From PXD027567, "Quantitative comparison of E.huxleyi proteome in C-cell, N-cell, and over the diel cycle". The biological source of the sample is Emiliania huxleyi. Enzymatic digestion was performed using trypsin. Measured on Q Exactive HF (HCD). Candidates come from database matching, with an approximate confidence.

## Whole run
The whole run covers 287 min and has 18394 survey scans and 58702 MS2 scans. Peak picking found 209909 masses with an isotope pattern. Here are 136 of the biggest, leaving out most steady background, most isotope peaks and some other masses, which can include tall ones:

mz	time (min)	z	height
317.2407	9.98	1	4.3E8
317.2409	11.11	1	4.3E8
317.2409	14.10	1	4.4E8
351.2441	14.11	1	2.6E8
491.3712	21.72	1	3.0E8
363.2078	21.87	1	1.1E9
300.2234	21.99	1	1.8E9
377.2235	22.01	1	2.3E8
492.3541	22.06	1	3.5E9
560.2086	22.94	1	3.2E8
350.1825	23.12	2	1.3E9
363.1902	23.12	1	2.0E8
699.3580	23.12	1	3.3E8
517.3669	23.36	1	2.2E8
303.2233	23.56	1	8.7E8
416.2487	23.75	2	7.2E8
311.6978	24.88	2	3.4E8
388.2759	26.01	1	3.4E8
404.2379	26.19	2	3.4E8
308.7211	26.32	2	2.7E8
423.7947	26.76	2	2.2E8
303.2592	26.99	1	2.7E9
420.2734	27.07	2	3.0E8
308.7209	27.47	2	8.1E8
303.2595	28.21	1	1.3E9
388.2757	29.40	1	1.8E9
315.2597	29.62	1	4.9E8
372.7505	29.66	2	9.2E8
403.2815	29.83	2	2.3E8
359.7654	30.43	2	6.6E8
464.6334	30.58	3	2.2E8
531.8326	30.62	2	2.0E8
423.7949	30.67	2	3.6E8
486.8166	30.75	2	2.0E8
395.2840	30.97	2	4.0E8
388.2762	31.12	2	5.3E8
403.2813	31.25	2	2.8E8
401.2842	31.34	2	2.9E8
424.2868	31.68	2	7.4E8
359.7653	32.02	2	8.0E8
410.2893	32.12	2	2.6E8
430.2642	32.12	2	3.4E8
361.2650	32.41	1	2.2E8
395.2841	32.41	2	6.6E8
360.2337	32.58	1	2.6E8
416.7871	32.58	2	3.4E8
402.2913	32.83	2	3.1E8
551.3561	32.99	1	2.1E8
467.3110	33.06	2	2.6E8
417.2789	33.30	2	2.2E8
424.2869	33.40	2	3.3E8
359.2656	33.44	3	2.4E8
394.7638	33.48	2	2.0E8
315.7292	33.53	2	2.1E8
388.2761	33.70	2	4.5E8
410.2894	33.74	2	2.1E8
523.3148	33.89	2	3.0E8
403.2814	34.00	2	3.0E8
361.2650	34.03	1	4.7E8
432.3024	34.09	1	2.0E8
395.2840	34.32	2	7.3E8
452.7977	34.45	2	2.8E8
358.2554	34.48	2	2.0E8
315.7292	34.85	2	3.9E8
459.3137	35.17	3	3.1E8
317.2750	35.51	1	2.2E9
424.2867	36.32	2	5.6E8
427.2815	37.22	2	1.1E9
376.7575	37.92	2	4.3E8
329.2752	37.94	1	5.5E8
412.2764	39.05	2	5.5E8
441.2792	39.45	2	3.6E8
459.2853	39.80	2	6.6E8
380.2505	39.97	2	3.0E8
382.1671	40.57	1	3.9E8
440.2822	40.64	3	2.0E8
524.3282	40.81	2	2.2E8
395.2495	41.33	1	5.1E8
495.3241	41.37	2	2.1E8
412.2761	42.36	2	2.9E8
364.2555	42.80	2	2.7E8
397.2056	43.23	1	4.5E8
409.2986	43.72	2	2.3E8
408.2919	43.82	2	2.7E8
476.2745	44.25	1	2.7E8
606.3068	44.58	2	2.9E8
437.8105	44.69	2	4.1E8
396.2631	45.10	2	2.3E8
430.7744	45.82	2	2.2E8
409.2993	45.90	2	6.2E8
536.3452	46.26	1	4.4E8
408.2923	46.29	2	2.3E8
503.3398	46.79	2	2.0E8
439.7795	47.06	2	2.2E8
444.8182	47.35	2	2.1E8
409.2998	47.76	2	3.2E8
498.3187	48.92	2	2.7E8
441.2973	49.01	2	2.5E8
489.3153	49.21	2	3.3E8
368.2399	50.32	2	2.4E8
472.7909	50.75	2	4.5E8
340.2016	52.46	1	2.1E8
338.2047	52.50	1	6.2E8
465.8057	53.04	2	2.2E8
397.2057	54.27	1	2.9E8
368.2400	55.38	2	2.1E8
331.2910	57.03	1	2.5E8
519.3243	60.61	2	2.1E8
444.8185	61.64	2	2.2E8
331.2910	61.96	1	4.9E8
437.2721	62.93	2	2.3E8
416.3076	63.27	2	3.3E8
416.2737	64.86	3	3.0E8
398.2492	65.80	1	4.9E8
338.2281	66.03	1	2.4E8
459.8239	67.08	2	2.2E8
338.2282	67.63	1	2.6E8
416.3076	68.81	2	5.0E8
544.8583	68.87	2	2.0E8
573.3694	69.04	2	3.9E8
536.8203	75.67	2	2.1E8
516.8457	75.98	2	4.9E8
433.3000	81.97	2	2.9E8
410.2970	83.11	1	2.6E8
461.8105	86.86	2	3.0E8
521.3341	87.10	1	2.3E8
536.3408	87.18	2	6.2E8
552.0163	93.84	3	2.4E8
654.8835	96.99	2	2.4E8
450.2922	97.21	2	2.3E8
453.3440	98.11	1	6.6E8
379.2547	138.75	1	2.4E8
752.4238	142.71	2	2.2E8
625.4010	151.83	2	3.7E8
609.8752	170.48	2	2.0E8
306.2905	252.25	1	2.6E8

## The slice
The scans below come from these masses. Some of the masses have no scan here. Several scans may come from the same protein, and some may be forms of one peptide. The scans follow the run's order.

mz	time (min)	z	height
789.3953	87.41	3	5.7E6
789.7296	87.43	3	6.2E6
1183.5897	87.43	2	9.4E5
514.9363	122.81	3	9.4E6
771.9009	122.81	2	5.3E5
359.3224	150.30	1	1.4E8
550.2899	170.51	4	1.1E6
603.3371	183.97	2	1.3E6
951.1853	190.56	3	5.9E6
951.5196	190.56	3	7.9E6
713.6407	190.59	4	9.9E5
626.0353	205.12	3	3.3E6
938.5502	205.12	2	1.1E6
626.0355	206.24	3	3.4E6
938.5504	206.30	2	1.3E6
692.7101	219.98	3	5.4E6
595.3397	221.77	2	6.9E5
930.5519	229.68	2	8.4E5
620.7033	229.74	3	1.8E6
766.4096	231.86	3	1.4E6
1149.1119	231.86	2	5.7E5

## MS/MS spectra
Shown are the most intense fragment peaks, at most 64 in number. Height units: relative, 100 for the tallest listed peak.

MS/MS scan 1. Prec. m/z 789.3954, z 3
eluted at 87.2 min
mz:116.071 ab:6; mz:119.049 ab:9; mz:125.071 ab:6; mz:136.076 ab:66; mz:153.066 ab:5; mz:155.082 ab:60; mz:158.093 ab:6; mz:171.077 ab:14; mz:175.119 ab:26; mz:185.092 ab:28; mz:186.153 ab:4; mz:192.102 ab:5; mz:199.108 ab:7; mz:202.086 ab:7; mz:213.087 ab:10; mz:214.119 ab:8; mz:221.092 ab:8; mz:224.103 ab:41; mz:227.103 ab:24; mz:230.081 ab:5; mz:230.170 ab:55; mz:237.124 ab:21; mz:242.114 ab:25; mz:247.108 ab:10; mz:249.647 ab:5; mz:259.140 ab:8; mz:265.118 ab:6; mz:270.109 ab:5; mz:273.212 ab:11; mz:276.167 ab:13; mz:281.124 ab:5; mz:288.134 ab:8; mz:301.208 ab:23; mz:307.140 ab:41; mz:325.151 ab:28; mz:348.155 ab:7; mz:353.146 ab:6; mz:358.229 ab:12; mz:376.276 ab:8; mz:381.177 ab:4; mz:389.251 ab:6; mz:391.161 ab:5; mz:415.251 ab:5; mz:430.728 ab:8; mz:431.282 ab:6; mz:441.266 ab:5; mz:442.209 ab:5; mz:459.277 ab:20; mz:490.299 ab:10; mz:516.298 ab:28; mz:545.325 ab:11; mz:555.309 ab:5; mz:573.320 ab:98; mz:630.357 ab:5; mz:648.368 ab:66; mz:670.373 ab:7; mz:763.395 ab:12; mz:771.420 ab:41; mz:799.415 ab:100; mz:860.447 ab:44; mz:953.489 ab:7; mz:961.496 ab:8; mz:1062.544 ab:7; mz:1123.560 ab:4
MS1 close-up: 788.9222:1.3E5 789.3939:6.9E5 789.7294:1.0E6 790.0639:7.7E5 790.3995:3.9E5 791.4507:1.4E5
Matched peaks:
- y1 +R, 175.119
- y2 +T, 276.167
- y3 +I, 389.251
- y4 +T, 490.299
- y6 +GT, 648.368
- y7 +D, 763.395
- y8 +P, 860.447
- y8^2, 430.728
- y9 +T, 961.496
- y10 +T, 1062.544
- b1 +[+229.1629]-A, 301.208
- b2 +G, 358.229
- b3 +T, 459.277
- b4 +G, 516.298
- b5 +G, 573.320
- b6 +P, 670.373
- b7 +E, 799.415
- b9 +PG, 953.489
- y1-NH3, 158.093
- y2-NH3, 259.140
- y6-H2O, 630.357
- b3-H2O, 441.266
- b5-H2O, 555.309
- b11-H2O, 1123.560
- a1, 273.212
- a3, 431.282
- a5, 545.325
- a7, 771.420
- internal GP, 155.082
- internal PD-CO, 185.092
- internal TP, 199.108
- internal PD, 213.087
- internal PGS-H2O, 224.103
- internal PE, 227.103
- internal TY-CO, 237.124
- internal PGS, 242.114
- internal TY-H2O, 247.108
- internal TY, 265.118
- internal PDG, 270.109
- internal GPEP, 381.177
- Imm-Y, 136.076
- tag ion, 230.170
Candidates: {"[+229.1629]-AGTGGPEPGSTYTTPDGTTITR": "99%"}
From: Peptidyl-prolyl cis-trans isomerase (EMIHUDRAFT_432900, R1DFG8)

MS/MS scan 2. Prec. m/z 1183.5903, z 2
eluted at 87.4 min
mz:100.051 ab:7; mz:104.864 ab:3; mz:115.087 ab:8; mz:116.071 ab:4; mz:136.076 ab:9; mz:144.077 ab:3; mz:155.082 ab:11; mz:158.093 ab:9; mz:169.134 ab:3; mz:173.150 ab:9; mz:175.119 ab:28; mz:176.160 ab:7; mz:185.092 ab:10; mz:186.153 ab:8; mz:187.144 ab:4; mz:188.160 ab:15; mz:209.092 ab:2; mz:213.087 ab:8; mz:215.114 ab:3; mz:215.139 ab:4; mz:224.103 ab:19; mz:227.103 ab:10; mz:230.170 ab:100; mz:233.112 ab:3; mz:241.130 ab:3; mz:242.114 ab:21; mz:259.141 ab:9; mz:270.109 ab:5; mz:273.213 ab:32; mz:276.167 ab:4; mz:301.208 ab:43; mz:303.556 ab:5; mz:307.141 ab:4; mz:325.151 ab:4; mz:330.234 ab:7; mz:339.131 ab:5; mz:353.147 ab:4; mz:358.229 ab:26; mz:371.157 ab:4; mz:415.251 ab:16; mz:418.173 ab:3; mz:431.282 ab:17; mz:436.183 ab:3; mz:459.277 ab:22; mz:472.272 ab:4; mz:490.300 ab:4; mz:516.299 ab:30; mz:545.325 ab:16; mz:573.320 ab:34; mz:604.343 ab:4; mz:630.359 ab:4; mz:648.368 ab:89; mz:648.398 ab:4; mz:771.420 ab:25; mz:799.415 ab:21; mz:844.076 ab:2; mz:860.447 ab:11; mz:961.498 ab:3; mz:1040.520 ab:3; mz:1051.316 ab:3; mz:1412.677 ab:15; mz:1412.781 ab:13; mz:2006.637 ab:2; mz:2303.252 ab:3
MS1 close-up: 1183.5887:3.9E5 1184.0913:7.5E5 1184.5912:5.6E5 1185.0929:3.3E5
Same neutral mass as scan 1, in a different charge state and at about the same time. Shared peaks include scan 1's b5, b7, y1, y2, y4, y6, y8 and y9.
Matched peaks:
- y1 +R, 175.119
- y2 +T, 276.167
- y4 +TI, 490.300
- y6 +GT, 648.368
- y8 +PD, 860.447
- y9 +T, 961.498
- b1 +[+229.1629]-A, 301.208
- b2 +G, 358.229
- b3 +T, 459.277
- b4 +G, 516.299
- b5 +G, 573.320
- b7 +PE, 799.415
- b10 +PGS, 1040.520
- y1-NH3, 158.093
- y2-NH3, 259.141
- y6-H2O, 630.359
- a1, 273.213
- a2, 330.234
- a3, 431.282
- a5, 545.325
- a7, 771.420
- internal GP, 155.082
- internal PD-CO, 185.092
- internal TI-CO, 187.144
- internal PE-H2O, 209.092
- internal PD, 213.087
- internal TI, 215.139
- internal PGS-H2O, 224.103
- internal PE, 227.103
- internal PGS, 242.114
- internal PDG, 270.109
- internal EPGS, 371.157
- Imm-Y, 136.076
- tag ion, 230.170
Candidates: {"[+229.1629]-AGTGGPEPGSTYTTPDGTTITR": "99%"}
From: Peptidyl-prolyl cis-trans isomerase (EMIHUDRAFT_432900, R1DFG8)

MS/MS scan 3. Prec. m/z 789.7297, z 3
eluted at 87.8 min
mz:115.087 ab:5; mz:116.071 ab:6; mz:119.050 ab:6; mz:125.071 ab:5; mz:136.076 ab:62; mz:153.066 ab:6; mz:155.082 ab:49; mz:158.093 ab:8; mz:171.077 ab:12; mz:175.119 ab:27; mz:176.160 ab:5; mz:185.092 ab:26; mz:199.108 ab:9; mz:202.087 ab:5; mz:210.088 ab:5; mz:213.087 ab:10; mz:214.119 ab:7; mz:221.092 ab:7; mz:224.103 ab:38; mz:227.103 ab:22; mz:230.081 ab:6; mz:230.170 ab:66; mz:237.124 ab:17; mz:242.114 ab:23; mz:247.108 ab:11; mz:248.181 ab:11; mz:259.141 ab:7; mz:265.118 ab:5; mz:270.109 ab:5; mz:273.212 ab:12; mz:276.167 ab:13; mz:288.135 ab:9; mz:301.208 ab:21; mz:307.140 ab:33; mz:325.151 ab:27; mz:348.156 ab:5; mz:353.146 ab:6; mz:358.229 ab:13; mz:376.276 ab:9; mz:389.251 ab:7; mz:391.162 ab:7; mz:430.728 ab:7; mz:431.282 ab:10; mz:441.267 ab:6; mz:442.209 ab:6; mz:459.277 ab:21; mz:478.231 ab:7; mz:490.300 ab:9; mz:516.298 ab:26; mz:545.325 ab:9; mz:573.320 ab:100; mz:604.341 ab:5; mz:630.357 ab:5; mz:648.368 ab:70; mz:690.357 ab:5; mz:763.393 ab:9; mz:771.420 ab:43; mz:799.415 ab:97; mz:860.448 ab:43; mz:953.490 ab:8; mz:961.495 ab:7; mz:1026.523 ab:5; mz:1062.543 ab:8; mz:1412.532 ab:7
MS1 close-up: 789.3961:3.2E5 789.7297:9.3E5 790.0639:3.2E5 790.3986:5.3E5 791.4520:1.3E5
Matched peaks:
- y1 +R, 175.119
- y2 +T, 276.167
- y3 +I, 389.251
- y4 +T, 490.300
- y6 +GT, 648.368
- y7 +D, 763.393
- y8 +P, 860.448
- y8^2, 430.728
- y9 +T, 961.495
- y10 +T, 1062.543
- b1 +[+229.1629]-A, 301.208
- b2 +G, 358.229
- b3 +T, 459.277
- b4 +G, 516.298
- b5 +G, 573.320
- b7 +PE, 799.415
- b9 +PG, 953.490
- y1-NH3, 158.093
- y2-NH3, 259.141
- y6-H2O, 630.357
- b3-H2O, 441.267
- a1, 273.212
- a3, 431.282
- a5, 545.325
- a7, 771.420
- internal GP, 155.082
- internal PD-CO, 185.092
- internal TP, 199.108
- internal PD, 213.087
- internal PGS-H2O, 224.103
- internal PE, 227.103
- internal TY-CO, 237.124
- internal PGS, 242.114
- internal TY-H2O, 247.108
- internal TY, 265.118
- internal PDG, 270.109
- Imm-Y, 136.076
- tag ion, 230.170
Candidates: {"[+229.1629]-AGTGGPEPGSTYTTPDGTTITR at M+1": "99%"}
From: Peptidyl-prolyl cis-trans isomerase (EMIHUDRAFT_432900, R1DFG8)

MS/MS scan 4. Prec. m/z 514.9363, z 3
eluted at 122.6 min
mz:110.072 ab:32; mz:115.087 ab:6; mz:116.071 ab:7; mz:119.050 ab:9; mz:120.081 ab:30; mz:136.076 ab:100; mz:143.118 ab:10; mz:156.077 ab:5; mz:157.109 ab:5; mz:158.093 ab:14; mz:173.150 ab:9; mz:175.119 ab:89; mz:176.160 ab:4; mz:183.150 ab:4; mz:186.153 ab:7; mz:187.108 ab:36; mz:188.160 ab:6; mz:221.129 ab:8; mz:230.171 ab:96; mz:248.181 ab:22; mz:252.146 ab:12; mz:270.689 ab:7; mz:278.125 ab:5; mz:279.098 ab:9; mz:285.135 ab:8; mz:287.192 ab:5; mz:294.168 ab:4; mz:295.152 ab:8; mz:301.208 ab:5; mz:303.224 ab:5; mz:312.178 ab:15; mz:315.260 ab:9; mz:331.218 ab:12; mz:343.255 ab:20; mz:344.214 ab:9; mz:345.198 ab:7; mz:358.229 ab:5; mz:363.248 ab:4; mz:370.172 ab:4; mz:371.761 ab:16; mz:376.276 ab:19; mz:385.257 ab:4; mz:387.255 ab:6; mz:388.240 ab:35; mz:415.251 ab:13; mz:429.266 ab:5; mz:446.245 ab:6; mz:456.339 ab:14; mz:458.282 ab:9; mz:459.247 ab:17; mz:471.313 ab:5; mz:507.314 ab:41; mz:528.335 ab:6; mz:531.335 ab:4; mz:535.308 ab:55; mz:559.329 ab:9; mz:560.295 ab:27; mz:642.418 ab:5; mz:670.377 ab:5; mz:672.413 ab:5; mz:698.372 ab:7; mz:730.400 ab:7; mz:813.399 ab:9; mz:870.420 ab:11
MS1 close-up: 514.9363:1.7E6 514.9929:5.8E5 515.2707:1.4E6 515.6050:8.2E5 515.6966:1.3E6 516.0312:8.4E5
Matched peaks:
- y1 +R, 175.119
- y2 +H, 312.178
- y3 +F, 459.247
- y4 +T, 560.295
- y6 +GL, 730.400
- b1 +[+229.1629]-T, 331.218
- b2 +G, 388.240
- b3 +F, 535.308
- b4 +Y, 698.372
- b5 +D, 813.399
- b6 +G, 870.420
- y1-H2O, 157.109
- y1-NH3, 158.093
- y2-H2O, 294.168
- y2-NH3, 295.152
- a1, 303.224
- a3, 507.314
- a4, 670.377
- internal YD, 279.098
- internal FH, 285.135
- Imm-H, 110.072
- Imm-F, 120.081
- Imm-Y, 136.076
- tag ion, 230.171
Candidates: {"[+229.1629]-TGFYDGLTFHR": "99%"}
From: Peptidyl-prolyl cis-trans isomerase (EMIHUDRAFT_432900, R1DFG8)

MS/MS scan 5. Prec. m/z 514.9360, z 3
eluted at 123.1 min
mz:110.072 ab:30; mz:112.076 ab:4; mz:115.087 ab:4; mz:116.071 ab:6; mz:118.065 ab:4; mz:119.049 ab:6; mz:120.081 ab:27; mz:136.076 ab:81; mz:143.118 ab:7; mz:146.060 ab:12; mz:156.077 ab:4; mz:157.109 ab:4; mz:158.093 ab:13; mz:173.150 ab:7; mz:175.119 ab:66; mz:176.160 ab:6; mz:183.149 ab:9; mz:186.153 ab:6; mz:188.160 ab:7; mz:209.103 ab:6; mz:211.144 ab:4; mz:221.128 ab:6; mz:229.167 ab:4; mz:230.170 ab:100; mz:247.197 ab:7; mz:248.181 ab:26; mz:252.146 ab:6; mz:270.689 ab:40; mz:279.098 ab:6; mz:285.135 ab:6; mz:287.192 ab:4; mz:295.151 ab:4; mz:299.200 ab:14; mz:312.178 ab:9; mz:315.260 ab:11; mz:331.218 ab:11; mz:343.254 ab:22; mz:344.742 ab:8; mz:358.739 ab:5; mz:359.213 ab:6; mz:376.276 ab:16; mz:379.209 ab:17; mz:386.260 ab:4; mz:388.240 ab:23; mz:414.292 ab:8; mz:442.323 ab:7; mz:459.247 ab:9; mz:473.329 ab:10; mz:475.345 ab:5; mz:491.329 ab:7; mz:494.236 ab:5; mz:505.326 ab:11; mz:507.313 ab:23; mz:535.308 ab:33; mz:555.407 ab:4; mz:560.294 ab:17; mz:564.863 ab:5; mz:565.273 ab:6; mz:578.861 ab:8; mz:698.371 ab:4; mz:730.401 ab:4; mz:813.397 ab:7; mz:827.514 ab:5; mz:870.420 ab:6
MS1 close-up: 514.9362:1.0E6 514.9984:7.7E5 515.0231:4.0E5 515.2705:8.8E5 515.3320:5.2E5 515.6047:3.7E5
The same precursor as scan 4. Recurring here: scan 4's b4, b5, b6, y1, y2, y3, y4 and y6.
Matched peaks:
- y1 +R, 175.119
- y2 +H, 312.178
- y3 +F, 459.247
- y4 +T, 560.294
- y6 +GL, 730.401
- b1 +[+229.1629]-T, 331.218
- b2 +G, 388.240
- b3 +F, 535.308
- b4 +Y, 698.371
- b5 +D, 813.397
- b6 +G, 870.420
- y1-H2O, 157.109
- y1-NH3, 158.093
- y2-NH3, 295.151
- a3, 507.313
- internal YD, 279.098
- internal FH, 285.135
- Imm-H, 110.072
- Imm-F, 120.081
- Imm-Y, 136.076
- tag ion, 230.170
Candidates: {"[+229.1629]-TGFYDGLTFHR": "99%"}
From: Peptidyl-prolyl cis-trans isomerase (EMIHUDRAFT_432900, R1DFG8)

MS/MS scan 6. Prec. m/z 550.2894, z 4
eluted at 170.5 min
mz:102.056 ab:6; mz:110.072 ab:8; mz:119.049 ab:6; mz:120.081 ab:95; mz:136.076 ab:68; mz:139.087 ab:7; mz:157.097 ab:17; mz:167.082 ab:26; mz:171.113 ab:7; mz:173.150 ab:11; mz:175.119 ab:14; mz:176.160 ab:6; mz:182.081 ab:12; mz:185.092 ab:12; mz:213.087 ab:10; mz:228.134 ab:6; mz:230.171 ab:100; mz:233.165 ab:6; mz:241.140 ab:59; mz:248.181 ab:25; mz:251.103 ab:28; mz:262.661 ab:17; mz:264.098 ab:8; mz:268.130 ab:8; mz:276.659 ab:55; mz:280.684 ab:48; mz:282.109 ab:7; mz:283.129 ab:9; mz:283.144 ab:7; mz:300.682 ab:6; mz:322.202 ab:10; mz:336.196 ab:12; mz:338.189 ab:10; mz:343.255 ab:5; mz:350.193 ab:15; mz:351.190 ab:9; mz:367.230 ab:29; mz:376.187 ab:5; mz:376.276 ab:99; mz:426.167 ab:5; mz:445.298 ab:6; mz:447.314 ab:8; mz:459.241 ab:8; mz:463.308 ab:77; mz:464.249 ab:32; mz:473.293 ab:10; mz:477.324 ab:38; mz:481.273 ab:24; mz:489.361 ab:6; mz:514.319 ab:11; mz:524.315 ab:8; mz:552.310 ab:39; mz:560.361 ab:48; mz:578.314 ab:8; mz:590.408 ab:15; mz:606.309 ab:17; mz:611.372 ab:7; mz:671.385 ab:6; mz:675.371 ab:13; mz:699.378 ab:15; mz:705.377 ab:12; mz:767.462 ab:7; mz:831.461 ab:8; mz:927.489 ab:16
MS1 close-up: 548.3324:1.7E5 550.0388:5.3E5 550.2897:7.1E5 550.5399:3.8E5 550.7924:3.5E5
Matched peaks:
- y1 +K[+229.1629], 376.276
- y2 +S, 463.308
- y3 +P, 560.361
- y3^2, 280.684
- b1 +[+229.1629]-H, 367.230
- b2 +N, 481.273
- b2^2, 241.140
- b3 +A, 552.310
- b3^2, 276.659
- b4 +F, 699.378
- b4^2, 350.193
- b6 +LD, 927.489
- b6^2, 464.249
- y2-H2O, 445.298
- y4-H2O^2, 322.202
- a3, 524.315
- a4, 671.385
- internal PS-CO, 157.097
- internal PS-H2O, 167.082
- internal PS, 185.092
- internal DP, 213.087
- internal FLD, 376.187
- internal DYF, 426.167
- Imm-H, 110.072
- Imm-F, 120.081
- Imm-Y, 136.076
- tag ion, 230.171
Candidates: {"[+229.1629]-HNAFLDYFDPSTPSK[+229.1629] at M+1": "99%"}
From: Peptidyl-prolyl cis-trans isomerase (EMIHUDRAFT_432900, R1DFG8)

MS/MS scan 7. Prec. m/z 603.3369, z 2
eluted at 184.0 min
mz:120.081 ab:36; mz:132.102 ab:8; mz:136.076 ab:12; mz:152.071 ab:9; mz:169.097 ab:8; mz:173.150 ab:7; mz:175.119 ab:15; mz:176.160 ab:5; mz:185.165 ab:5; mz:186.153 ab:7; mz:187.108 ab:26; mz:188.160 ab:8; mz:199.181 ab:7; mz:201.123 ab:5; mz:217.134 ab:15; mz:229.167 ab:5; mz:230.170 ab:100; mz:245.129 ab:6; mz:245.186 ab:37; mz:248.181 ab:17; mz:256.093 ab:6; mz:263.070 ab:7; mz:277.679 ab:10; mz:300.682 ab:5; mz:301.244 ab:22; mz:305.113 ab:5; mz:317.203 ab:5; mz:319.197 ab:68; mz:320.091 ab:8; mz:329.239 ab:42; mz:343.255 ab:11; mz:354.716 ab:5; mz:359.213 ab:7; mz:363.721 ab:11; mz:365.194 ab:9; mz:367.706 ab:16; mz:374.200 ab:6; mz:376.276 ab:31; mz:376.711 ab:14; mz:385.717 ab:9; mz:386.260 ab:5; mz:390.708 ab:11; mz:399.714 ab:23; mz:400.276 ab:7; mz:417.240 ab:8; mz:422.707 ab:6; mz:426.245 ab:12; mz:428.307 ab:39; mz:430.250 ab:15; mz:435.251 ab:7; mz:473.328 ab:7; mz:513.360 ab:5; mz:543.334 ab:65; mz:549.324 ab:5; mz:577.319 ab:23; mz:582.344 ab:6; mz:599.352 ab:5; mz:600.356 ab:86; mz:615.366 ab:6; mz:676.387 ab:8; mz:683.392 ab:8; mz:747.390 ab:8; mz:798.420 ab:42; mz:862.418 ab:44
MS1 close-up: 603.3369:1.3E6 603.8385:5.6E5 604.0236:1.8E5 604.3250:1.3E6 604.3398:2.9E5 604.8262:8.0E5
Matched peaks:
- y1 +L, 132.102
- y2 +L, 245.186
- b1 +[+229.1629]-V, 329.239
- b2 +V, 428.307
- b3 +D, 543.334
- b4 +G, 600.356
- b5 +M[+15.9949], 747.390
- b6 +D, 862.418
- b4-H2O, 582.344
- b5-CH4SO, 683.392
- b6-CH4SO, 798.420
- a1, 301.244
- internal DGM[+15.9949], 320.091
- tag ion, 230.170
Candidates: {"[+229.1629]-VVDGM[+15.9949]DVLL": "99%"}
From: Peptidyl-prolyl cis-trans isomerase (EMIHUDRAFT_432900, R1DFG8)

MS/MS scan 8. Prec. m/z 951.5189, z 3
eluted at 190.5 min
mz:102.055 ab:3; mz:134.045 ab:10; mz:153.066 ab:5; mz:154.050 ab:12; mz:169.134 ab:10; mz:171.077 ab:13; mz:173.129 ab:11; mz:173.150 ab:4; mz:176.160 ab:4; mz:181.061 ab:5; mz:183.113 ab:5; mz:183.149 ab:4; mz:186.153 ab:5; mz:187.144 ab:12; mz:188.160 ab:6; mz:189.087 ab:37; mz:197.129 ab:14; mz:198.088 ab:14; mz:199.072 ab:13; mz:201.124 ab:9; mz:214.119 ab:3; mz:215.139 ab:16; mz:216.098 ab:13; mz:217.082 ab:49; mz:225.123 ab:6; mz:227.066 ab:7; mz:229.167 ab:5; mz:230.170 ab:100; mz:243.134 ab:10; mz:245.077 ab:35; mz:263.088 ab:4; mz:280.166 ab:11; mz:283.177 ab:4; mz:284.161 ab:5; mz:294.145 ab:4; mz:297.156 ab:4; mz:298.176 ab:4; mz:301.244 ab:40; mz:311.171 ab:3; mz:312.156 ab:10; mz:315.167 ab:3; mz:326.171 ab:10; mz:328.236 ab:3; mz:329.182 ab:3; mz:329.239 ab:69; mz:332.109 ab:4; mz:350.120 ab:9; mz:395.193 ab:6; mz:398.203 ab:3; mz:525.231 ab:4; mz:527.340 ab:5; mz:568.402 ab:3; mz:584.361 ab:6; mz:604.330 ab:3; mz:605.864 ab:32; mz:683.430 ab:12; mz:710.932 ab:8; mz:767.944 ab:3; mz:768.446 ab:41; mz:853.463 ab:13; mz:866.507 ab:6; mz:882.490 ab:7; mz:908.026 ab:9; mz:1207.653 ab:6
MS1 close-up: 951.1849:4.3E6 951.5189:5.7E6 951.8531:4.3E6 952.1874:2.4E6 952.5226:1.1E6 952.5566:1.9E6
Matched peaks:
- y1 +D, 134.045
- y2 +E, 263.088
- y3 +S, 350.120
- b1 +[+229.1629]-V, 329.239
- b3 +PT, 527.340
- b4 +G, 584.361
- b7 +PGD, 853.463
- b8^2 +K[+229.1629], 605.864
- b10^2 +PI, 710.932
- b11^2 +D, 768.446
- b13^2 +PV, 866.507
- y2-H2O, 245.077
- y3-H2O, 332.109
- b14-H2O^2, 908.026
- a1, 301.244
- internal PVT-H2O, 280.166
- internal TVN-H2O, 297.156
- internal PVT, 298.176
- internal NTI-H2O, 311.171
- internal DPV, 312.156
- internal TVN, 315.167
- internal PID, 326.171
- internal NTI, 329.182
- internal PTGPGD, 525.231
- internal K[+229.1629]PI, 568.402
- internal DK[+229.1629]PI, 683.430
- Imm-E, 102.055
- tag ion, 230.170
Candidates: {"[+229.1629]-VPTGPGDK[+229.1629]PIDPVTVNTIEISED at M+1": "98%"}
From: Peptidyl-prolyl cis-trans isomerase (EMIHUDRAFT_432900, R1DFG8)

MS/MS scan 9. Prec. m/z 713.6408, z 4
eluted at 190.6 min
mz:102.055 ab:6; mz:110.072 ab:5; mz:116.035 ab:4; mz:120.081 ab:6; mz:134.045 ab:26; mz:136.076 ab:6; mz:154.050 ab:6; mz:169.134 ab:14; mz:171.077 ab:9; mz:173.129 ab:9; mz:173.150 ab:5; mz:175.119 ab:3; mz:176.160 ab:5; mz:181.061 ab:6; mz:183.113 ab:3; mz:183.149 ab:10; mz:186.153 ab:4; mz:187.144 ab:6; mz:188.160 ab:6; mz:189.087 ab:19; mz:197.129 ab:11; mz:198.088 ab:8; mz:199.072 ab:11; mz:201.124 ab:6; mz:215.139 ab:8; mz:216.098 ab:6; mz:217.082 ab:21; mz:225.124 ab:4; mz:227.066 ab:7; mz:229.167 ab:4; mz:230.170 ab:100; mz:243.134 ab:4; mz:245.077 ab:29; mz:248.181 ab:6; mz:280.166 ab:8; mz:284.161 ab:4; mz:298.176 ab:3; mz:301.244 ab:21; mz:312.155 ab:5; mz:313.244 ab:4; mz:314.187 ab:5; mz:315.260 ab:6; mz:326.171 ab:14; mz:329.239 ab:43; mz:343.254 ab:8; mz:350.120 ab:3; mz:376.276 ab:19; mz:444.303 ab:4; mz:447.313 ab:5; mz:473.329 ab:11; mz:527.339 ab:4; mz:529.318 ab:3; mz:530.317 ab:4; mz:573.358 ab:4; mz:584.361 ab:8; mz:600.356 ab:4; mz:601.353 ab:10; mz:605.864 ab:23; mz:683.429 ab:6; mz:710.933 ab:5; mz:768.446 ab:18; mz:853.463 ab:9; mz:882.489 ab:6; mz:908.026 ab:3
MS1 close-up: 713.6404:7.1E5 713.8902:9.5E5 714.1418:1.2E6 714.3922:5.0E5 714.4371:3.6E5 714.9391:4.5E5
Matched peaks:
- y1 +D, 134.045
- y3 +SE, 350.120
- b1 +[+229.1629]-V, 329.239
- b3 +PT, 527.339
- b4 +G, 584.361
- b7 +PGD, 853.463
- b8^2 +K[+229.1629], 605.864
- b10^2 +PI, 710.933
- b11^2 +D, 768.446
- y1-H2O, 116.035
- y2-H2O, 245.077
- b14-H2O^2, 908.026
- a1, 301.244
- internal PVT-H2O, 280.166
- internal PVT, 298.176
- internal DPV, 312.155
- internal PID, 326.171
- internal GDK[+229.1629], 530.317
- internal DK[+229.1629]PI, 683.429
- Imm-E, 102.055
- tag ion, 230.170
Candidates: {"[+229.1629]-VPTGPGDK[+229.1629]PIDPVTVNTIEISED": "90%"}
From: Peptidyl-prolyl cis-trans isomerase (EMIHUDRAFT_432900, R1DFG8)

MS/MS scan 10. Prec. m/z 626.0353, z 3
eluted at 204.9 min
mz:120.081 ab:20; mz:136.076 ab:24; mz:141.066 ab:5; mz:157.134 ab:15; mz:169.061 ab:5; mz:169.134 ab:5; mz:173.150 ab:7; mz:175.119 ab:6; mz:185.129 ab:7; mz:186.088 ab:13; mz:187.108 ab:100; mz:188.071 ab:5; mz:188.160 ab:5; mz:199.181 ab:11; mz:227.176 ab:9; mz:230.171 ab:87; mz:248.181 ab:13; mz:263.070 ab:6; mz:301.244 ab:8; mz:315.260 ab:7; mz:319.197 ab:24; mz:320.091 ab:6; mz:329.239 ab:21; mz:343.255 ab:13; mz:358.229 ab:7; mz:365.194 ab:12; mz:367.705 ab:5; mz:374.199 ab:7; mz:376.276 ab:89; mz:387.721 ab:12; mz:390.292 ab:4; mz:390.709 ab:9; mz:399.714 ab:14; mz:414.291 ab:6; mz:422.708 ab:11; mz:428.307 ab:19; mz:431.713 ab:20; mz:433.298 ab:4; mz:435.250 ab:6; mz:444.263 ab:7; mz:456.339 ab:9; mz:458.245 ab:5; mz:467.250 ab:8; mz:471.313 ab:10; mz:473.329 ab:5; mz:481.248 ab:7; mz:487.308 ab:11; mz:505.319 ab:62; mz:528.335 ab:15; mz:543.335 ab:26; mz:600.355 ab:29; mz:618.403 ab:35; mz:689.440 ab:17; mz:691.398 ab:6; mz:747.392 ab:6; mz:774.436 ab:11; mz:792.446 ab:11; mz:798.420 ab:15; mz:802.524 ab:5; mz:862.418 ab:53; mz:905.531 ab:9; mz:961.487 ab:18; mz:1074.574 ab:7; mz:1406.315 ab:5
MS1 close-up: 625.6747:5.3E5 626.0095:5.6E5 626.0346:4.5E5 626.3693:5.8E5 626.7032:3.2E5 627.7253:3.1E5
Compared with scan 7, the neutral mass is about 670.42 Da heavier. Recurring here: scan 7's b1, b2, b3, b4, b5 and b6. Shifted by that mass: scan 7's y1 to 802.524 (y5 here).
Matched peaks:
- y1 +K[+229.1629], 376.276
- y2 +E, 505.319
- y3 +I, 618.403
- y4 +A, 689.440
- y5 +L, 802.524
- y12^2, 774.436
- b1 +[+229.1629]-V, 329.239
- b2 +V, 428.307
- b3 +D, 543.335
- b4 +G, 600.355
- b5 +M[+15.9949], 747.392
- b6 +D, 862.418
- b7 +V, 961.487
- b8 +L, 1074.574
- y2-H2O, 487.308
- b6-CH4SO, 798.420
- a1, 301.244
- internal LA-CO, 157.134
- internal LA, 185.129
- internal LL-CO, 199.181
- internal LL, 227.176
- internal M[+15.9949]D, 263.070
- internal DGM[+15.9949], 320.091
- tag ion, 230.171
Candidates: {"[+229.1629]-VVDGM[+15.9949]DVLLAIEK[+229.1629]": "99%"}
From: Peptidyl-prolyl cis-trans isomerase (EMIHUDRAFT_432900, R1DFG8)

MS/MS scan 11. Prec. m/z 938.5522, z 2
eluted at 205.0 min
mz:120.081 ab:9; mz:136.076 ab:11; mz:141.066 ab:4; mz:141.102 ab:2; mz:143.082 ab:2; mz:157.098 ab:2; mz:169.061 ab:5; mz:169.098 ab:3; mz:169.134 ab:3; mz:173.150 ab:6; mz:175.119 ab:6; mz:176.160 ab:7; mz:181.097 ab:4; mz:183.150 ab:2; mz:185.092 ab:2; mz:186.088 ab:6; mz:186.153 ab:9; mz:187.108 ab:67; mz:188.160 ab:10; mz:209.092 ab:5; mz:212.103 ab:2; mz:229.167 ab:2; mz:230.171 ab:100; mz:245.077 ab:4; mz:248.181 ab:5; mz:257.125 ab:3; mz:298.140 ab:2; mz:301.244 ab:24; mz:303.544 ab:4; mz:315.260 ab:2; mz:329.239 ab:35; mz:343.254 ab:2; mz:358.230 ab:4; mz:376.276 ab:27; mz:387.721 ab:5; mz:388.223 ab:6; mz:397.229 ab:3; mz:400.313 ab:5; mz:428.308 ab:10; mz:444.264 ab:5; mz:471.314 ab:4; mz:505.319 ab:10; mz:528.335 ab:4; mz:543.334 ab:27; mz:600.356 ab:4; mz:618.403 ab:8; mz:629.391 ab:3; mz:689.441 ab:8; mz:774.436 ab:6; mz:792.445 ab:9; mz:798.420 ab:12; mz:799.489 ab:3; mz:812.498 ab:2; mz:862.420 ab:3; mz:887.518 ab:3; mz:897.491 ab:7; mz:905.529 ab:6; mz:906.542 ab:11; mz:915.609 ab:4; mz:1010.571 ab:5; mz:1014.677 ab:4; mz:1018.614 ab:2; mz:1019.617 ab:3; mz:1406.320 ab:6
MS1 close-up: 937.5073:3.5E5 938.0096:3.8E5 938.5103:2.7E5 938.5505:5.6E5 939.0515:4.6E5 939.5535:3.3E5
The same neutral mass as scan 10, at another charge and at about the same time. The peaks in common include that scan's b3, b4, b6, y1, y2, y3, y4 and y12^2.
Matched peaks:
- y1 +K[+229.1629], 376.276
- y2 +E, 505.319
- y3 +I, 618.403
- y4 +A, 689.441
- y6 +LL, 915.609
- y7 +V, 1014.677
- y12^2, 774.436
- b1 +[+229.1629]-V, 329.239
- b2 +V, 428.308
- b3 +D, 543.334
- b4 +G, 600.356
- b6 +M[+15.9949]D, 862.420
- b6-CH4SO, 798.420
- b7-CH4SO, 897.491
- b8-CH4SO, 1010.571
- a1, 301.244
- a2, 400.313
- tag ion, 230.171
Candidates: {"[+229.1629]-VVDGM[+15.9949]DVLLAIEK[+229.1629]": "99%"}
From: Peptidyl-prolyl cis-trans isomerase (EMIHUDRAFT_432900, R1DFG8)

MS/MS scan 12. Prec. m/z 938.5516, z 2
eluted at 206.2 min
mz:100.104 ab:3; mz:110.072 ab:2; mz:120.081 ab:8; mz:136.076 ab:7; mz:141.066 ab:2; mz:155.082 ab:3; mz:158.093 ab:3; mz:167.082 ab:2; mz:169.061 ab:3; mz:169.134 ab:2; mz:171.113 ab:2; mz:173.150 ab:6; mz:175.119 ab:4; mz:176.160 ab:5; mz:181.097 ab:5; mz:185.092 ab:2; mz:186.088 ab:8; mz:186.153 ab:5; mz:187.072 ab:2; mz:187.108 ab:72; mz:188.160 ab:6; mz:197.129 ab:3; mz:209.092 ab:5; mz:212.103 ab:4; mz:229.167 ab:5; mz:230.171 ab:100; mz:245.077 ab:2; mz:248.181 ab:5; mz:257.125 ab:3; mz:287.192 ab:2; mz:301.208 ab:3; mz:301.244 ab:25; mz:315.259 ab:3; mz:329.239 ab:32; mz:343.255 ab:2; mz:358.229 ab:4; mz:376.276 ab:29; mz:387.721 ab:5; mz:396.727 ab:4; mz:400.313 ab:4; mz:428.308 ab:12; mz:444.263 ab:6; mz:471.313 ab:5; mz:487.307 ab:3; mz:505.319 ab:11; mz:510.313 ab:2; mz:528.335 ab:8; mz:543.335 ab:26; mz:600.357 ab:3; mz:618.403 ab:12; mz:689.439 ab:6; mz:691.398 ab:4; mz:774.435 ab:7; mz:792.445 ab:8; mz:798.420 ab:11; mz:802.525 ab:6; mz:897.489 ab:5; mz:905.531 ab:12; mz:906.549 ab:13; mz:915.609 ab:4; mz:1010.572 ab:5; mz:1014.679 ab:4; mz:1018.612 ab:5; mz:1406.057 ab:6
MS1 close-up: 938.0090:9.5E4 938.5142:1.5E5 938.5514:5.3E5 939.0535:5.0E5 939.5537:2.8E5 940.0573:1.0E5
The same precursor as scan 11. Shared peaks include that scan's b4, y1, y2, y3, y4, y6, y7 and y12^2.
Matched peaks:
- y1 +K[+229.1629], 376.276
- y2 +E, 505.319
- y3 +I, 618.403
- y4 +A, 689.439
- y5 +L, 802.525
- y6 +L, 915.609
- y7 +V, 1014.679
- y12^2, 774.435
- b1 +[+229.1629]-V, 329.239
- b2 +V, 428.308
- b3 +D, 543.335
- b4 +G, 600.357
- y2-H2O, 487.307
- b6-CH4SO, 798.420
- b7-CH4SO, 897.489
- b8-CH4SO, 1010.572
- a1, 301.244
- a2, 400.313
- p-CH4SO^2, 906.549
- tag ion, 230.171
Candidates: {"[+229.1629]-VVDGM[+15.9949]DVLLAIEK[+229.1629]": "99%"}
From: Peptidyl-prolyl cis-trans isomerase (EMIHUDRAFT_432900, R1DFG8)

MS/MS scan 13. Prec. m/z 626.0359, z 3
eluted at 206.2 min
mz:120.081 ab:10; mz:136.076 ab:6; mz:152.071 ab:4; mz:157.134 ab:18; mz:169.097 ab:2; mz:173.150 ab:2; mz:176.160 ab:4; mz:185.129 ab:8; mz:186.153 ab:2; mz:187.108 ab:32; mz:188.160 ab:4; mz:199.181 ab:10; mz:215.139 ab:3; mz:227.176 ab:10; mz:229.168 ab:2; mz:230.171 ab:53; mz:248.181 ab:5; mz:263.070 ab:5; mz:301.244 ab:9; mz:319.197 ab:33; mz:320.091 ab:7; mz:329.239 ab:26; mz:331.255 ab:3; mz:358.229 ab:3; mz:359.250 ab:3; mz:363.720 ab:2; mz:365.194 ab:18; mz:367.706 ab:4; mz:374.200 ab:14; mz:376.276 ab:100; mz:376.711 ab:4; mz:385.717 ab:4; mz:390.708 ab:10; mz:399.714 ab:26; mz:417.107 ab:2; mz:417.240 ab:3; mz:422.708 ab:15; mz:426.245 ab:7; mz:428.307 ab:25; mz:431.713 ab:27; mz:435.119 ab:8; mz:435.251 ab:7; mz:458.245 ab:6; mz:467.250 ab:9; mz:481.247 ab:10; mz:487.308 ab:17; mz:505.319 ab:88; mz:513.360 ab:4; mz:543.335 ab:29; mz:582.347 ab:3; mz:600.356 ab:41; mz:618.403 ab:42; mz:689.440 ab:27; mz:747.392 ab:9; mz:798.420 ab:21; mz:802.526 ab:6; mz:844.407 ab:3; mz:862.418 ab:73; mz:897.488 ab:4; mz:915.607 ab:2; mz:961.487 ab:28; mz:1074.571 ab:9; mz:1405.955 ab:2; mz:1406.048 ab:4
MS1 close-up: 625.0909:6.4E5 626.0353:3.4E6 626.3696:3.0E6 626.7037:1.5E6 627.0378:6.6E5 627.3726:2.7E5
The same precursor as scan 10. Recurring here: that scan's b6, b7, b8, y1, y2, y3, y4 and y5.
Matched peaks:
- y1 +K[+229.1629], 376.276
- y2 +E, 505.319
- y3 +I, 618.403
- y4 +A, 689.440
- y5 +L, 802.526
- y6 +L, 915.607
- b1 +[+229.1629]-V, 329.239
- b2 +V, 428.307
- b3 +D, 543.335
- b4 +G, 600.356
- b5 +M[+15.9949], 747.392
- b6 +D, 862.418
- b7 +V, 961.487
- b8 +L, 1074.571
- y1-NH3, 359.250
- y2-H2O, 487.308
- b4-H2O, 582.347
- b6-CH4SO, 798.420
- b6-H2O, 844.407
- b7-CH4SO, 897.488
- a1, 301.244
- internal LA-CO, 157.134
- internal LA, 185.129
- internal LL-CO, 199.181
- internal LL, 227.176
- internal M[+15.9949]D, 263.070
- internal DGM[+15.9949], 320.091
- internal DGM[+15.9949]D, 435.119
- tag ion, 230.171
Candidates: {"[+229.1629]-VVDGM[+15.9949]DVLLAIEK[+229.1629]": "99%"}
From: Peptidyl-prolyl cis-trans isomerase (EMIHUDRAFT_432900, R1DFG8)

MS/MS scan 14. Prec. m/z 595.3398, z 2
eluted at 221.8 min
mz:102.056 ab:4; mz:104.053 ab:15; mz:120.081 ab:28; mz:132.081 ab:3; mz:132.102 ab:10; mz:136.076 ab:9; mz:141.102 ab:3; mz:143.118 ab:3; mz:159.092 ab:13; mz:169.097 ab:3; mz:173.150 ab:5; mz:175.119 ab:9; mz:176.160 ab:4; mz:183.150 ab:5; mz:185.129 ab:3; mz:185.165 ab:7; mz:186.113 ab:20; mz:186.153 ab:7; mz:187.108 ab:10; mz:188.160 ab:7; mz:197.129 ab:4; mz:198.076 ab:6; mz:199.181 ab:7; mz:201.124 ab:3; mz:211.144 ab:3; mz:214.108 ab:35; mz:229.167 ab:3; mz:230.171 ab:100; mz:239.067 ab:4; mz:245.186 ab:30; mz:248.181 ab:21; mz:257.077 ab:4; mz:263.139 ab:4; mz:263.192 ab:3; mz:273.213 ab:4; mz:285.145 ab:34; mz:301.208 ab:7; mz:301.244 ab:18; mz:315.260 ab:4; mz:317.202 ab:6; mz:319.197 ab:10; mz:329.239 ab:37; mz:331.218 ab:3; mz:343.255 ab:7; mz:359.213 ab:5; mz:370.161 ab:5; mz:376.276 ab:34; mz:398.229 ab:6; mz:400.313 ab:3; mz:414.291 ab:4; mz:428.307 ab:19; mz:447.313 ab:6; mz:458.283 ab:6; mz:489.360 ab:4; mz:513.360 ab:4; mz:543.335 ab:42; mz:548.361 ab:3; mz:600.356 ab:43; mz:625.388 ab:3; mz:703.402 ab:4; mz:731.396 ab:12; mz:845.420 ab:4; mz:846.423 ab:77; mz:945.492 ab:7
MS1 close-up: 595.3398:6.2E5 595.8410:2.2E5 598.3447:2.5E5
Compared with scan 7, this peptide measures about 15.99 Da lighter. The peaks in common include that scan's b1, b2, b3, b4, y1 and y2. Shifted by that mass: scan 7's b5 to 731.396, b6 to 846.423.
Matched peaks:
- y1 +L, 132.102
- y2 +L, 245.186
- b1 +[+229.1629]-V, 329.239
- b2 +V, 428.307
- b3 +D, 543.335
- b4 +G, 600.356
- b5 +M, 731.396
- b6 +D, 846.423
- b7 +V, 945.492
- a1, 301.244
- a2, 400.313
- a5, 703.402
- Imm-M, 104.053
- tag ion, 230.171
Candidates: {"[+229.1629]-VVDGMDVLL": "99%"}
From: Peptidyl-prolyl cis-trans isomerase (EMIHUDRAFT_432900, R1DFG8)

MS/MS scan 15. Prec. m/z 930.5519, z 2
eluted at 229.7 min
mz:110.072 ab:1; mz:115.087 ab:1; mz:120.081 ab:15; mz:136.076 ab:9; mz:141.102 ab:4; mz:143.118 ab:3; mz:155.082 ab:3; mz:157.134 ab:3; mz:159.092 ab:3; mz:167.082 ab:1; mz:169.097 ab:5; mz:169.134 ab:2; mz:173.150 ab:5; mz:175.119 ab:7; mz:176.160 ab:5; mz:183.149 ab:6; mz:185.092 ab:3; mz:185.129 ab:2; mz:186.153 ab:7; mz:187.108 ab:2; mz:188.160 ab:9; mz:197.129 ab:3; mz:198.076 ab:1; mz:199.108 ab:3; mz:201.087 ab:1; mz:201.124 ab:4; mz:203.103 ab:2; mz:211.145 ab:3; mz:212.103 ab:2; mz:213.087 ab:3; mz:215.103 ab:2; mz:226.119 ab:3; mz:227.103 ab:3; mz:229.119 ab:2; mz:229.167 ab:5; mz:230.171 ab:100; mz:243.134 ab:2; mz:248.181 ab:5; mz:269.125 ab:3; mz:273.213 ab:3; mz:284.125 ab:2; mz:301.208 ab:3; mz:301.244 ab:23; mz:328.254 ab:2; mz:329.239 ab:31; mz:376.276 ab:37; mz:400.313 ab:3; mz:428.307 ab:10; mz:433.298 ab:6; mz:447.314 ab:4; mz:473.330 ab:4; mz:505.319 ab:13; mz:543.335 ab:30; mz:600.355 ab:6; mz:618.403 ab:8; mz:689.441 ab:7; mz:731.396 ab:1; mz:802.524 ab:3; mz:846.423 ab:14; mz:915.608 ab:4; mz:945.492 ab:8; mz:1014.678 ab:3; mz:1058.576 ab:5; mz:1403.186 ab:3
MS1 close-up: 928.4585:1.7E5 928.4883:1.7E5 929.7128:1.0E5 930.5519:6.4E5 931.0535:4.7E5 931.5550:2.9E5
Against scan 10, the neutral mass is about 15.99 Da lighter. Recurring here: that scan's b2, b3, b4, y1, y2, y3, y4 and y5. Shifted by that mass: scan 10's b5 to 731.396, b6 to 846.423, b7 to 945.492, b8 to 1058.576.
Matched peaks:
- y1 +K[+229.1629], 376.276
- y2 +E, 505.319
- y3 +I, 618.403
- y4 +A, 689.441
- y5 +L, 802.524
- y6 +L, 915.608
- y7 +V, 1014.678
- b1 +[+229.1629]-V, 329.239
- b2 +V, 428.307
- b3 +D, 543.335
- b4 +G, 600.355
- b5 +M, 731.396
- b6 +D, 846.423
- b7 +V, 945.492
- b8 +L, 1058.576
- a1, 301.244
- a2, 400.313
- internal LA-CO, 157.134
- internal LA, 185.129
- internal VD-CO, 187.108
- internal VD, 215.103
- internal IE, 243.134
- tag ion, 230.171
Candidates: {"[+229.1629]-VVDGMDVLLAIEK[+229.1629]": "99%"}
From: Peptidyl-prolyl cis-trans isomerase (EMIHUDRAFT_432900, R1DFG8)

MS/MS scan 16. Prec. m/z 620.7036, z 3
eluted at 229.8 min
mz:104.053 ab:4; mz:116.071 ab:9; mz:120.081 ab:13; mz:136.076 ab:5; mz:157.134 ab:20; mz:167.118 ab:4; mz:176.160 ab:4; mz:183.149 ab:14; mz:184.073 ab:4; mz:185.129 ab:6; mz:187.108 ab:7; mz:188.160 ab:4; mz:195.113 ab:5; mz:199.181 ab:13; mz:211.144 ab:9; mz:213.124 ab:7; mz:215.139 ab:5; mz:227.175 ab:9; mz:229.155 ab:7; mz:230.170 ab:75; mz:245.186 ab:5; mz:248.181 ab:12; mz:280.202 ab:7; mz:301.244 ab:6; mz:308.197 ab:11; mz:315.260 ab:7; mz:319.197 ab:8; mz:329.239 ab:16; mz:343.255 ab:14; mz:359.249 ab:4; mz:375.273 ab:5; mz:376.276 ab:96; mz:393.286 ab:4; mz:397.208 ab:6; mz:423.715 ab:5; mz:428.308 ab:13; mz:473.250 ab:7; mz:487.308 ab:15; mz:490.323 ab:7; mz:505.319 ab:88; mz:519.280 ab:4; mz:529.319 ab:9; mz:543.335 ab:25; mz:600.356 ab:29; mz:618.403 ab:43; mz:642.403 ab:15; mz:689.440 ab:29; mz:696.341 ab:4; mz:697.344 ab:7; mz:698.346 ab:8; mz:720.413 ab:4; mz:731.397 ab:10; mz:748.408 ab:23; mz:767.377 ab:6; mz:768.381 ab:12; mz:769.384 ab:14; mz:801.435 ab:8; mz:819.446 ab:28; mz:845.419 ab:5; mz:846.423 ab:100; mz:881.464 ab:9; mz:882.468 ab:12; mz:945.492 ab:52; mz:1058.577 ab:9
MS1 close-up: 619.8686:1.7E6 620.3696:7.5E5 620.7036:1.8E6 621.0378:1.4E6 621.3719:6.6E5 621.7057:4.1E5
The same neutral mass as scan 15, at another charge and at about the same time. Recurring here: scan 15's b5, b6, b7, b8, y1, y2, y3 and y4.
Matched peaks:
- y1 +K[+229.1629], 376.276
- y2 +E, 505.319
- y3 +I, 618.403
- y4 +A, 689.440
- b1 +[+229.1629]-V, 329.239
- b2 +V, 428.308
- b3 +D, 543.335
- b4 +G, 600.356
- b5 +M, 731.397
- b6 +D, 846.423
- b7 +V, 945.492
- b8 +L, 1058.577
- y1-NH3, 359.249
- y2-H2O, 487.308
- a1, 301.244
- internal LA-CO, 157.134
- internal LA, 185.129
- internal LL-CO, 199.181
- internal LL, 227.175
- Imm-M, 104.053
- tag ion, 230.170
Candidates: {"[+229.1629]-VVDGMDVLLAIEK[+229.1629]": "99%"}
From: Peptidyl-prolyl cis-trans isomerase (EMIHUDRAFT_432900, R1DFG8)

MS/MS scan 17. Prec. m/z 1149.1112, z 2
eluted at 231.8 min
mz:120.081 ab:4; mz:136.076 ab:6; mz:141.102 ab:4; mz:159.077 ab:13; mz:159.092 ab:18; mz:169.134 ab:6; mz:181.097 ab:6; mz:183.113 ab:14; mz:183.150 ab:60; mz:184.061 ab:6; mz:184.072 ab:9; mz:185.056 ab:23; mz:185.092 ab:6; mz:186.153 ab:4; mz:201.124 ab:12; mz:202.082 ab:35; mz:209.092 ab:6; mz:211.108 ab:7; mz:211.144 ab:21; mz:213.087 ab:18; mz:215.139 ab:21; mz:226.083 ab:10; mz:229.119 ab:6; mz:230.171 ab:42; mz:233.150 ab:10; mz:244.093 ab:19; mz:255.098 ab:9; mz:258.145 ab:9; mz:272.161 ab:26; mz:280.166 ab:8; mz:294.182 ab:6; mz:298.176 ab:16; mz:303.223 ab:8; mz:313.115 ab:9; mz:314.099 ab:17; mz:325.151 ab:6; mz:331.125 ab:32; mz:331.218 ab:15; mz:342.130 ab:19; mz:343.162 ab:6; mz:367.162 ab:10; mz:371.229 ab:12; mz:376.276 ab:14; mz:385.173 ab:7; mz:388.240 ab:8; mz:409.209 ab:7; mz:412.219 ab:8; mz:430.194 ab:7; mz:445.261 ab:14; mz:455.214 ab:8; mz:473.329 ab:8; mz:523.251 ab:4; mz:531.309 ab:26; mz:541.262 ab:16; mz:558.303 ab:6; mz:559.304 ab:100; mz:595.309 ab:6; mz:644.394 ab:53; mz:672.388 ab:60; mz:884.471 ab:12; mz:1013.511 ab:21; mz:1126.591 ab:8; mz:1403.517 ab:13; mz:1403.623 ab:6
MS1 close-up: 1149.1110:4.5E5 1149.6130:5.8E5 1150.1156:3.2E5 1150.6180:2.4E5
Matched peaks:
- y2 +TL, 233.150
- b1 +[+229.1629]-T, 331.218
- b2 +G, 388.240
- b3 +G, 445.261
- b4 +N, 559.304
- b5 +I, 672.388
- b7 +PD, 884.471
- b8 +E, 1013.511
- b9 +L, 1126.591
- y2-H2O, 215.139
- y3-H2O, 272.161
- y4-H2O, 371.229
- a1, 303.223
- a4, 531.309
- a5, 644.394
- internal VGT, 258.145
- internal PIS-H2O, 280.166
- internal PIS, 298.176
- internal SNE-H2O, 313.115
- internal NEV-H2O, 325.151
- internal SNE, 331.125
- internal PDE, 342.130
- internal NEV, 343.162
- internal PISN, 412.219
- internal SNEV, 430.194
- internal IPDE, 455.214
- internal PISNE, 541.262
- tag ion, 230.171
Candidates: {"[+229.1629]-TGGNIPDELIEPISNEVGTL": "90%"}
From: Peptidyl-prolyl cis-trans isomerase (EMIHUDRAFT_432900, R1DFG8)

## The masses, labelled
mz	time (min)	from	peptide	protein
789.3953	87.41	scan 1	[+229.1629]-AGTGGPEPGSTYTTPDGTTITR	Peptidyl-prolyl cis-trans isomerase (R1DFG8)
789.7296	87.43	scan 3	[+229.1629]-AGTGGPEPGSTYTTPDGTTITR at M+1	Peptidyl-prolyl cis-trans isomerase (R1DFG8)
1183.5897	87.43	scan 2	[+229.1629]-AGTGGPEPGSTYTTPDGTTITR	Peptidyl-prolyl cis-trans isomerase (R1DFG8)
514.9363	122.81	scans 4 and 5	[+229.1629]-TGFYDGLTFHR	Peptidyl-prolyl cis-trans isomerase (R1DFG8)
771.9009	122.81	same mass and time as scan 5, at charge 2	[+229.1629]-TGFYDGLTFHR	Peptidyl-prolyl cis-trans isomerase (R1DFG8)
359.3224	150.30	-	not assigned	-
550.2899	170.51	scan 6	[+229.1629]-HNAFLDYFDPSTPSK[+229.1629] at M+1	Peptidyl-prolyl cis-trans isomerase (R1DFG8)
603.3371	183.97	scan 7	[+229.1629]-VVDGM[+15.9949]DVLL	Peptidyl-prolyl cis-trans isomerase (R1DFG8)
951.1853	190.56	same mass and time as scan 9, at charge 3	[+229.1629]-VPTGPGDK[+229.1629]PIDPVTVNTIEISED	Peptidyl-prolyl cis-trans isomerase (R1DFG8)
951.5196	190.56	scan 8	[+229.1629]-VPTGPGDK[+229.1629]PIDPVTVNTIEISED at M+1	Peptidyl-prolyl cis-trans isomerase (R1DFG8)
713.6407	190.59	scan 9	[+229.1629]-VPTGPGDK[+229.1629]PIDPVTVNTIEISED	Peptidyl-prolyl cis-trans isomerase (R1DFG8)
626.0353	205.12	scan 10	[+229.1629]-VVDGM[+15.9949]DVLLAIEK[+229.1629]	Peptidyl-prolyl cis-trans isomerase (R1DFG8)
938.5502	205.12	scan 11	[+229.1629]-VVDGM[+15.9949]DVLLAIEK[+229.1629]	Peptidyl-prolyl cis-trans isomerase (R1DFG8)
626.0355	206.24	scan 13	[+229.1629]-VVDGM[+15.9949]DVLLAIEK[+229.1629]	Peptidyl-prolyl cis-trans isomerase (R1DFG8)
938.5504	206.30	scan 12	[+229.1629]-VVDGM[+15.9949]DVLLAIEK[+229.1629]	Peptidyl-prolyl cis-trans isomerase (R1DFG8)
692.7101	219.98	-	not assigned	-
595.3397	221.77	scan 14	[+229.1629]-VVDGMDVLL	Peptidyl-prolyl cis-trans isomerase (R1DFG8)
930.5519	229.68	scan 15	[+229.1629]-VVDGMDVLLAIEK[+229.1629]	Peptidyl-prolyl cis-trans isomerase (R1DFG8)
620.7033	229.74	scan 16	[+229.1629]-VVDGMDVLLAIEK[+229.1629]	Peptidyl-prolyl cis-trans isomerase (R1DFG8)
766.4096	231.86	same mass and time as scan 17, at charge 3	[+229.1629]-TGGNIPDELIEPISNEVGTL	Peptidyl-prolyl cis-trans isomerase (R1DFG8)
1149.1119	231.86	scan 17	[+229.1629]-TGGNIPDELIEPISNEVGTL	Peptidyl-prolyl cis-trans isomerase (R1DFG8)

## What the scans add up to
- Scans 1, 2, 3, 4, 5, 6, 7, 8, 9, 10, 11, 12, 13, 14, 15, 16 and 17: 7 peptides of Peptidyl-prolyl cis-trans isomerase (EMIHUDRAFT_432900, R1DFG8). These scans cover residues 66-76, 98-139, 160-174 and 181-216 of its 216 residues.